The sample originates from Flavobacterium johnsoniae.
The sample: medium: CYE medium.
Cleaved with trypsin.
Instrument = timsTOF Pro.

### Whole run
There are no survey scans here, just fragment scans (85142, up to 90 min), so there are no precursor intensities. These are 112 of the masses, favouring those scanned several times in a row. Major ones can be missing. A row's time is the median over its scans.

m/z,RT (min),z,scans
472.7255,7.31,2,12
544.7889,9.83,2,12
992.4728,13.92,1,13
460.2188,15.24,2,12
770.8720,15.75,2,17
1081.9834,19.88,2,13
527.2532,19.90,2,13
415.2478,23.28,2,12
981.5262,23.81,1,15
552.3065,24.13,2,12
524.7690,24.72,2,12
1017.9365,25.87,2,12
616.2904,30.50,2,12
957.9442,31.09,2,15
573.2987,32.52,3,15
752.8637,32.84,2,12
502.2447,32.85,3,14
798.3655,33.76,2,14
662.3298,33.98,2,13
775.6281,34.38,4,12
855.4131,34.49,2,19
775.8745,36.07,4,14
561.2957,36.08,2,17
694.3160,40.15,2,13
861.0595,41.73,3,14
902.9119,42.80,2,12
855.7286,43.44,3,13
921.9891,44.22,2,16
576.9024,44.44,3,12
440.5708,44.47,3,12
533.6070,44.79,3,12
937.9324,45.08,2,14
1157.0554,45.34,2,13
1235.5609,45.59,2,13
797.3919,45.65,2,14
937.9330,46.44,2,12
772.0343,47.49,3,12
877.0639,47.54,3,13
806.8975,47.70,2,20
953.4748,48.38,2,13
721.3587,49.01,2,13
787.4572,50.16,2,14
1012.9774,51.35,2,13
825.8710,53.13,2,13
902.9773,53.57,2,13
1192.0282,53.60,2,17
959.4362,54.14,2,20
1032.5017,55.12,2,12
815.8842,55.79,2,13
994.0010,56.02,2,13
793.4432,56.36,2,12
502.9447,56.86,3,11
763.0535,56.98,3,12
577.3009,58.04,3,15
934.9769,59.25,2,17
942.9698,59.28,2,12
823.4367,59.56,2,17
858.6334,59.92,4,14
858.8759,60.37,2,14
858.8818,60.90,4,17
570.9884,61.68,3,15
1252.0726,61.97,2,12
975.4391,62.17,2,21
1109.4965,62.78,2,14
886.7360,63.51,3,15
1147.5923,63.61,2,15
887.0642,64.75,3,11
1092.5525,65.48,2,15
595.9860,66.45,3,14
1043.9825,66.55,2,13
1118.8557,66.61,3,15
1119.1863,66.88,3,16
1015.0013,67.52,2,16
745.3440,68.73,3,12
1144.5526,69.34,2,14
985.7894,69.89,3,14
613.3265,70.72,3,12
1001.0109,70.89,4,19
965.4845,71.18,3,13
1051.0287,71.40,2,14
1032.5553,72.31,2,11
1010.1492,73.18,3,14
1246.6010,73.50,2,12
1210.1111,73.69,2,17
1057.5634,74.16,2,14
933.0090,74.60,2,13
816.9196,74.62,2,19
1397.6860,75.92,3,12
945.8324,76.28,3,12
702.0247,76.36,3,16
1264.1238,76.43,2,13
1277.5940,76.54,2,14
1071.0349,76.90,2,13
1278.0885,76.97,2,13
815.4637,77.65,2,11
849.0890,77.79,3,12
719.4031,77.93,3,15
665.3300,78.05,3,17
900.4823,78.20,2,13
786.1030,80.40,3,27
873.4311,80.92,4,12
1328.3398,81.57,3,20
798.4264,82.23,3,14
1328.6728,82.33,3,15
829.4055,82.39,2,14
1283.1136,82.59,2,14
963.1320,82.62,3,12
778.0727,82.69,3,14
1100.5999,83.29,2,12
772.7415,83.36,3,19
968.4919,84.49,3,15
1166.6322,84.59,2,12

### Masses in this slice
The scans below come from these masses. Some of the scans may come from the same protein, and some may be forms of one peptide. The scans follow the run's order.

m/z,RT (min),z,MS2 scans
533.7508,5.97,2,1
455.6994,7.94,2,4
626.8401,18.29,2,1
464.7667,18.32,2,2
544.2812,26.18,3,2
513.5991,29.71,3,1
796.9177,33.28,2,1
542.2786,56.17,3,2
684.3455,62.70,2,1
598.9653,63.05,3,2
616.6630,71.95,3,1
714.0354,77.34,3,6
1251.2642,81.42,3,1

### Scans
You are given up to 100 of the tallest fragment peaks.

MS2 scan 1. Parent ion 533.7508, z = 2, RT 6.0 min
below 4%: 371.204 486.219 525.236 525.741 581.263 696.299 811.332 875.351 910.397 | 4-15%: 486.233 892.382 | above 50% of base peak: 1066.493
Peak assignments: {"581.263": "y5", "696.299": "y6 +D", "811.332": "y7 +D", "910.397": "y8 +V", "371.204": "b3 +RVD", "486.233": "b4 +D", "892.382": "b8", "875.351": "b8-NH3", "525.236": "precursor-NH3 2+", "1066.493": "precursor"}
Potential peptides:
  RVDDAYGDR (firm)

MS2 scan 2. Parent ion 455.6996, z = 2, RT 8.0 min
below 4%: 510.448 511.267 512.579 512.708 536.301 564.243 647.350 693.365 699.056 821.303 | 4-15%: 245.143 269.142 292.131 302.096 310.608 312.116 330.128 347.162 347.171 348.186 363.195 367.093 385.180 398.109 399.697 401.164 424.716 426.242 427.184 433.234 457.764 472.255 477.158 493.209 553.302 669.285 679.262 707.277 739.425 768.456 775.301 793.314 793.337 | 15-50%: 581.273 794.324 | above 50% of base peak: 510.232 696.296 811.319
Compared with scan 1, this peptide measures about 156.10 Da lighter. Recurring here: that scan's y5, y6 and y7. Shifted by that mass: scan 1's b4 to 330.128 (b3 here).
Peak assignments: {"347.171": "y3 +GDR", "510.232": "y4 +Y", "581.273": "y5 +A", "696.296": "y6 +D", "811.319": "y7 +D", "330.128": "b3 +VDD", "401.164": "b4 +A", "493.209": "y4-NH3", "564.243": "y5-NH3", "679.262": "y6-NH3", "793.314": "y7-H2O", "312.116": "b3-H2O", "292.131": "AYG internal", "302.096": "DDA internal"}
Potential peptides:
  VDDAYGDR (firm)

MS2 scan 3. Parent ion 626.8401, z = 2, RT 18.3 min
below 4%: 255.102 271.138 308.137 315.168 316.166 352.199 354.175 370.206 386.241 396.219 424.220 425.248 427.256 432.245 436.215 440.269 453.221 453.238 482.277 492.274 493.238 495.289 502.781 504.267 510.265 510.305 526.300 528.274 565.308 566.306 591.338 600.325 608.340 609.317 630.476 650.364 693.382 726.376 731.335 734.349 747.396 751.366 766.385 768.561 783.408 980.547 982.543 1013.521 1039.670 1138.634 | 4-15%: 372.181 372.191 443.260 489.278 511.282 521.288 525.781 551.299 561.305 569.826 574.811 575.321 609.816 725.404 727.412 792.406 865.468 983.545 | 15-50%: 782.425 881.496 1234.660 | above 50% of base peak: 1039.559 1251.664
Peak assignments: {"489.278": "y4", "725.404": "y6 +VH", "782.425": "y7 +G", "881.496": "y8 +V", "982.543": "y9 +T", "1039.559": "y10 +G", "1138.634": "y11 +V", "569.826": "y11 2+", "271.138": "b3 +NVG", "372.191": "b4 +T", "528.274": "b6 +VG", "609.317": "y5-NH3", "432.245": "y8-H2O 2+", "511.282": "y10-H2O 2+", "561.305": "y11-NH3 2+", "354.175": "b4-H2O", "510.265": "b6-H2O", "315.168": "SNI internal"}
Potential peptides:
  NVGTVGVHSNIR (firm)

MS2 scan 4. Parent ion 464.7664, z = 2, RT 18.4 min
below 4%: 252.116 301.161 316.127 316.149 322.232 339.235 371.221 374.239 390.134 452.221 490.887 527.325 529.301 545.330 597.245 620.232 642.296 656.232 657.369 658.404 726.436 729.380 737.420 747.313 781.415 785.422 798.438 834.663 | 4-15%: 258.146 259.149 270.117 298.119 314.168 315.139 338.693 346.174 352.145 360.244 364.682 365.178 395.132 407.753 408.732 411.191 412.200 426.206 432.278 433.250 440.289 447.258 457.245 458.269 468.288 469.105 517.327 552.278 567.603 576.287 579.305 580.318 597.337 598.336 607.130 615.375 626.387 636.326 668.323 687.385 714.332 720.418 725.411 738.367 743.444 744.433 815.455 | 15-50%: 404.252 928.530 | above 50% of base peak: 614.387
Peak assignments: {"404.252": "y3 +KEK", "517.327": "y4 +L", "614.387": "y5 +P", "315.139": "b2 +WQ", "412.200": "b3 +P", "258.146": "y2-H2O", "725.411": "y6-NH3", "298.119": "b2-NH3", "928.530": "precursor"}
Potential peptides:
  WQPLKEK (good)

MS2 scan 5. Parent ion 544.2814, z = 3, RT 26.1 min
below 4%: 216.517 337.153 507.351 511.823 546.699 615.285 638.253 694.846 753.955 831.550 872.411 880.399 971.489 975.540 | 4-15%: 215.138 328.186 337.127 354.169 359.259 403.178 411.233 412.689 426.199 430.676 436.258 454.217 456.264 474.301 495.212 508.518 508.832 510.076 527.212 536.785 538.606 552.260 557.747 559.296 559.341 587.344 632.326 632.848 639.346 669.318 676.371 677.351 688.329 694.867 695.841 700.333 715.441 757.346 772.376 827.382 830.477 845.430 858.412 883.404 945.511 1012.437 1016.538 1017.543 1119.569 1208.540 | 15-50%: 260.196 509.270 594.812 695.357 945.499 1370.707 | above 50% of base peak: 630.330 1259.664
Peak assignments: {"260.196": "y2 +LK", "359.259": "y3 +V", "587.344": "y5 +NN", "715.441": "y6 +K", "830.477": "y7 +D", "945.499": "y8 +D", "1016.538": "y9 +A", "559.296": "y10 2+ +T", "594.812": "y11 2+ +A", "1259.664": "y12 +A", "630.330": "y12 2+", "694.846": "y13 2+ +E", "1370.707": "y13-H2O", "354.169": "b3-H2O", "215.138": "a2", "538.606": "precursor-NH3 3+", "1017.543": "y9 isotope"}
Potential peptides:
  EIEAATADDKNNVLK (firm)

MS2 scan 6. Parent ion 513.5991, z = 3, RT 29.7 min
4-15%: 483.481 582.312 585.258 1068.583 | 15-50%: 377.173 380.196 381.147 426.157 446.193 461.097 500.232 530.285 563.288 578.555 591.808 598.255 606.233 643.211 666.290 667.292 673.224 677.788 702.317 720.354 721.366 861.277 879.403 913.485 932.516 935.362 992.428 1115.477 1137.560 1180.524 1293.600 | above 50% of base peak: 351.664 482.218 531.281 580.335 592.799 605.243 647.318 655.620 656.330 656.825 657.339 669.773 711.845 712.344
Peak assignments: {"1068.583": "y9", "563.288": "y10 2+ +G", "591.808": "y11 2+ +G", "656.330": "y12 2+ +E", "720.354": "y13 2+ +Q", "1180.524": "b11", "913.485": "y8-H2O", "647.318": "y12-H2O 2+", "711.845": "y13-NH3 2+", "712.344": "y13-NH3 2+ isotope"}
Potential peptides:
  VQEGGHNIETDVIK (good)

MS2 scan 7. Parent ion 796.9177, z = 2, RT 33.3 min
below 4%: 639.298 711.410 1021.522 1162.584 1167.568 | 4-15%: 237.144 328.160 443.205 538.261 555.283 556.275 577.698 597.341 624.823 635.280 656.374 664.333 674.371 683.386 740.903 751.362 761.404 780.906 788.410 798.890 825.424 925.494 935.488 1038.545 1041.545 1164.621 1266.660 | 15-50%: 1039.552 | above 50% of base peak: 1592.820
Peak assignments: {"597.341": "y5", "825.424": "y7 +NN", "328.160": "b3 +NNV", "555.283": "b5 +NI", "624.823": "y11-NH3 2+", "538.261": "b5-NH3", "751.362": "b7-NH3", "1592.820": "precursor"}
Potential peptides:
  NNVNINVNNSVHVR (good)

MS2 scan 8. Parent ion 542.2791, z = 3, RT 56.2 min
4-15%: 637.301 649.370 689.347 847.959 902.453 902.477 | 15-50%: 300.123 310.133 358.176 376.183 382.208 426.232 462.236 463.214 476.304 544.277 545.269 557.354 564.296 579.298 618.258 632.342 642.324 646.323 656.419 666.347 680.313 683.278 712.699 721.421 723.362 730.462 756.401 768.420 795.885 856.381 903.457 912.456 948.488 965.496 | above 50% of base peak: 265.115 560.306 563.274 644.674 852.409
Peak assignments: {"376.183": "y3 +DNK", "560.306": "y5 +IA", "723.362": "y6 +Y", "852.409": "y7 +E", "965.496": "y8 +L", "563.274": "b5", "902.453": "b8 +PLE", "358.176": "y3-H2O", "382.208": "b4-H2O", "545.269": "b5-H2O", "642.324": "b6-H2O", "756.401": "b7-NH3"}
Potential peptides:
  EKAAYPLEYIADNK (good)

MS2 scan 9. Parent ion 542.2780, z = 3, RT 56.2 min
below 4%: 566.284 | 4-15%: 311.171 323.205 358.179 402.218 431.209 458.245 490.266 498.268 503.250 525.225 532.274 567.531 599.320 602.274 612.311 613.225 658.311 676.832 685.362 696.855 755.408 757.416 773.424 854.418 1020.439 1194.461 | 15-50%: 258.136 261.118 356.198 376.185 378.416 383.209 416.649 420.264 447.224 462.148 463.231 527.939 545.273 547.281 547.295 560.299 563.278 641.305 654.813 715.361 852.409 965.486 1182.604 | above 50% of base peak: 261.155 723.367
The same precursor as scan 8 and at about the same time. Shared peaks include scan 8's b5, y3, y5, y6, y7 and y8.
Peak assignments: {"261.155": "y2 +NK", "376.185": "y3 +D", "447.224": "y4 +A", "560.299": "y5 +I", "723.367": "y6 +Y", "852.409": "y7 +E", "965.486": "y8 +L", "563.278": "b5", "773.424": "b7 +PL", "358.179": "y3-H2O", "311.171": "b3-H2O", "545.273": "b5-H2O", "755.408": "b7-H2O", "503.250": "YPLE internal"}
Potential peptides:
  EKAAYPLEYIADNK (firm)

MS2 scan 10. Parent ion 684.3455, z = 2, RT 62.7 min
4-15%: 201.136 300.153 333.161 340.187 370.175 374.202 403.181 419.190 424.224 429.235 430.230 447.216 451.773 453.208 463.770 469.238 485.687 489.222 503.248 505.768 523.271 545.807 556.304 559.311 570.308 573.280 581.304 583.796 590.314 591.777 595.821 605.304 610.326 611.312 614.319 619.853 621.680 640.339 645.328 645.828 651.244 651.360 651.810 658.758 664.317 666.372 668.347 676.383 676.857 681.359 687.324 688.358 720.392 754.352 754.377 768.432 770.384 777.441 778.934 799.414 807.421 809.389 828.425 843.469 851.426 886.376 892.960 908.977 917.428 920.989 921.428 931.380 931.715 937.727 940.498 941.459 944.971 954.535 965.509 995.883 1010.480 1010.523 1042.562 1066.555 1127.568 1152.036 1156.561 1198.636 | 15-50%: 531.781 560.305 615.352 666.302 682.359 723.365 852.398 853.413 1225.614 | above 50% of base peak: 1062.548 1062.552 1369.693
Against scan 9, this peptide measures about 257.14 Da lighter. Recurring here: scan 9's y4, y5, y6 and y7.
Peak assignments: {"447.216": "y4", "560.305": "y5 +I", "723.365": "y6 +Y", "852.398": "y7 +E", "965.509": "y8 +L", "1062.548": "y9 +P", "531.781": "y9 2+", "1225.614": "y10 +Y", "645.328": "b6", "523.271": "y9-NH3 2+", "300.153": "IAD internal", "340.187": "PLE internal", "503.248": "YPLE internal"}
Potential peptides:
  AAYPLEYIADNK (firm)

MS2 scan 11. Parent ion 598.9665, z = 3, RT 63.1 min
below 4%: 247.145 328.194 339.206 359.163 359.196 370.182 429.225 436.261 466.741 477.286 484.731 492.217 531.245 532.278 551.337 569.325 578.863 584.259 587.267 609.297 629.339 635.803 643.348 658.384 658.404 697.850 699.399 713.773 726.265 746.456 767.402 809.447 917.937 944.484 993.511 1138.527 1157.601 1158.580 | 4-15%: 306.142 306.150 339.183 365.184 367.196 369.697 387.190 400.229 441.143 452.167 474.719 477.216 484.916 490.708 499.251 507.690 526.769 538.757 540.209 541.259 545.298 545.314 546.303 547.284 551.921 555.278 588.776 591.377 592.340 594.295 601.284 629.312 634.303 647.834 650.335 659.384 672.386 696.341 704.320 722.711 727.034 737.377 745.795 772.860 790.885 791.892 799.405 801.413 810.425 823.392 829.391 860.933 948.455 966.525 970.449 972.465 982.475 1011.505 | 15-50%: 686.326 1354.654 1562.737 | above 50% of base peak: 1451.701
Peak assignments: {"686.326": "y5", "823.392": "y6 +H", "970.449": "y7 +F", "629.312": "y10 2+ +TSV", "1354.654": "y11 +P", "1451.701": "y12 +P", "790.885": "y13 2+ +E", "555.278": "b10 2+", "477.216": "y7-NH3 2+", "1138.527": "y9-H2O", "1562.737": "y13-H2O", "532.278": "PTSVF internal"}
Potential peptides:
  TIEPPTSVFHSNFYR (firm)

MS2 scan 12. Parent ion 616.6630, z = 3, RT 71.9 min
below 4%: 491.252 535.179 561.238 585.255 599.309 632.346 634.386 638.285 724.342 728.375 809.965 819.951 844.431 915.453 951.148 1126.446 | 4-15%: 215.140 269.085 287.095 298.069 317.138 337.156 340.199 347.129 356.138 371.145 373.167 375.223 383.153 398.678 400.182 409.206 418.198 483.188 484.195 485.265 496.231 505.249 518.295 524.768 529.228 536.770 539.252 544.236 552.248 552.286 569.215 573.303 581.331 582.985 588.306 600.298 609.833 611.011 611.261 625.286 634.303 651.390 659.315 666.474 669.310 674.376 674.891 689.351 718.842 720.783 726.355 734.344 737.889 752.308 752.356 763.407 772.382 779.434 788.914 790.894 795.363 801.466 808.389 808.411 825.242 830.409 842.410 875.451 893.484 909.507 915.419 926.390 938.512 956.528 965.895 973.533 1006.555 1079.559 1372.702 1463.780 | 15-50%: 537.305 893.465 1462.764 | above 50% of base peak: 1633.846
Peak assignments: {"409.206": "y3 +FDK", "537.305": "y4 +K", "779.434": "y6 +EI", "893.465": "y7 +N", "1006.555": "y8 +I", "674.376": "y11 2+ +IEV", "1462.764": "y12 +D", "788.914": "y13 2+ +N", "1633.846": "y14 +G", "215.140": "b2 +TL", "842.410": "b8", "875.451": "y7-H2O", "808.411": "y14-H2O 2+", "484.195": "b5-NH3", "400.182": "LGND internal", "518.295": "EIKF internal"}
Potential peptides:
  TLGNDIEVINEIKFDK (firm)

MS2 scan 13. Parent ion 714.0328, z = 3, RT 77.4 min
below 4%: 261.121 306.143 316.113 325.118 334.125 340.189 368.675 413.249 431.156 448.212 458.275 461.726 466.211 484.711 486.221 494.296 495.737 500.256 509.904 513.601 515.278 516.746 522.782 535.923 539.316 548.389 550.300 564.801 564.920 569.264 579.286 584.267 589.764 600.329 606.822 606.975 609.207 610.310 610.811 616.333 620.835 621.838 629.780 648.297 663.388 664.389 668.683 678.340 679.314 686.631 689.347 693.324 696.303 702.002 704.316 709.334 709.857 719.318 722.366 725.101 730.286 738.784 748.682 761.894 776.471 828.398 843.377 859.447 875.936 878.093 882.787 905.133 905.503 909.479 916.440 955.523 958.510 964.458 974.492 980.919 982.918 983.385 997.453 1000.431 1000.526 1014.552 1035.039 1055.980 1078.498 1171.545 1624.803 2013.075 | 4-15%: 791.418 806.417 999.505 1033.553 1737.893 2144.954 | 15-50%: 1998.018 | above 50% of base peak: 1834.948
Against scan 10, this peptide measures about 772.40 Da heavier. Moved by the same mass: scan 10's y7 to 1624.803 (y13 here), y8 to 1737.893 (y14 here), y9 to 1834.948 (y15 here), y10 to 1998.018 (y16 here).
Peak assignments: {"458.275": "y4", "791.418": "y6 +FW", "1033.553": "y8 +NK", "610.310": "y10 2+ +AD", "1624.803": "y13 +EYI", "1737.893": "y14 +L", "1834.948": "y15 +P", "1998.018": "y16 +Y", "999.505": "y16 2+", "1035.039": "y17 2+ +A", "306.143": "b3 +AAY", "909.479": "y15-NH3 2+", "974.492": "b9-H2O", "261.121": "YP internal", "340.189": "PLE internal", "616.333": "PLEYI internal", "610.811": "y10 2+ isotope"}
Potential peptides:
  AAYPLEYIADNKFWPSVR (firm)

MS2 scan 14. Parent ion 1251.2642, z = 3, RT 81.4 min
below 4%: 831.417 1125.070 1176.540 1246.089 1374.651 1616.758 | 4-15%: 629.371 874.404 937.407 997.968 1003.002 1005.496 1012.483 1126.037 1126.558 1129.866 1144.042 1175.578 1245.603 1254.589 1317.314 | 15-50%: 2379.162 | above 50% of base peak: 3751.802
Peak assignments: {"831.417": "y7", "1176.540": "y10 +ESE", "1374.651": "y12 +PT", "1616.758": "y14 +IE", "874.404": "y15 2+ +M", "1003.002": "b19 2+", "1125.070": "b21 2+ +MI", "1245.603": "precursor-NH3 3+", "3751.802": "precursor"}
Potential peptides:
  LMDYGFHAPTVSFPVAGTLMIEPTESEDLAELDR (tentative)

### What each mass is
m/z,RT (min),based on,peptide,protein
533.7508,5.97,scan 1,RVDDAYGDR,gcvP
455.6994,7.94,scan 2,VDDAYGDR,gcvP
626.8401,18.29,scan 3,NVGTVGVHSNIR,Uncharacterized protein (A5FDV1)
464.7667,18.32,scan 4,WQPLKEK,HD domain-containing protein (A0A1M5JFB9)
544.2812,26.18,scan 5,EIEAATADDKNNVLK,gcvP
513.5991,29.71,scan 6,VQEGGHNIETDVIK,Uncharacterized protein (A5FDS1)
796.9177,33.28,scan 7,NNVNINVNNSVHVR,Uncharacterized protein (A0A1M5PTS3)
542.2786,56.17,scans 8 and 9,EKAAYPLEYIADNK,gcvP
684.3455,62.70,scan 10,AAYPLEYIADNK,gcvP
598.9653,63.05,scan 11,TIEPPTSVFHSNFYR,Uncharacterized protein (A5FDV1)
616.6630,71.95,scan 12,TLGNDIEVINEIKFDK,Uncharacterized protein (A5FDS1)
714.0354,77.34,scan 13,AAYPLEYIADNKFWPSVR,gcvP
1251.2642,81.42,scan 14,LMDYGFHAPTVSFPVAGTLMIEPTESEDLAELDR (uncertain),"gcvP, if the peptide is right"

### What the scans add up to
- Scans 1, 2, 5, 8, 9, 10 and 13: 6 peptides of Glycine dehydrogenase (decarboxylating) (gcvP, A5FMT0). These scans cover residues 871-885 and 906-934 of its 949 residues. Scan 14 may belong here too.
- Scans 3 and 11: 2 peptides of Uncharacterized protein (Fjoh_3605, A5FDV1). These scans cover residues 39-50 and 65-79 of its 380 residues.
- Scans 6 and 12: 2 peptides of Uncharacterized protein (Fjoh_3640, A5FDS1). These scans cover residues 119-132 and 170-185 of its 207 residues.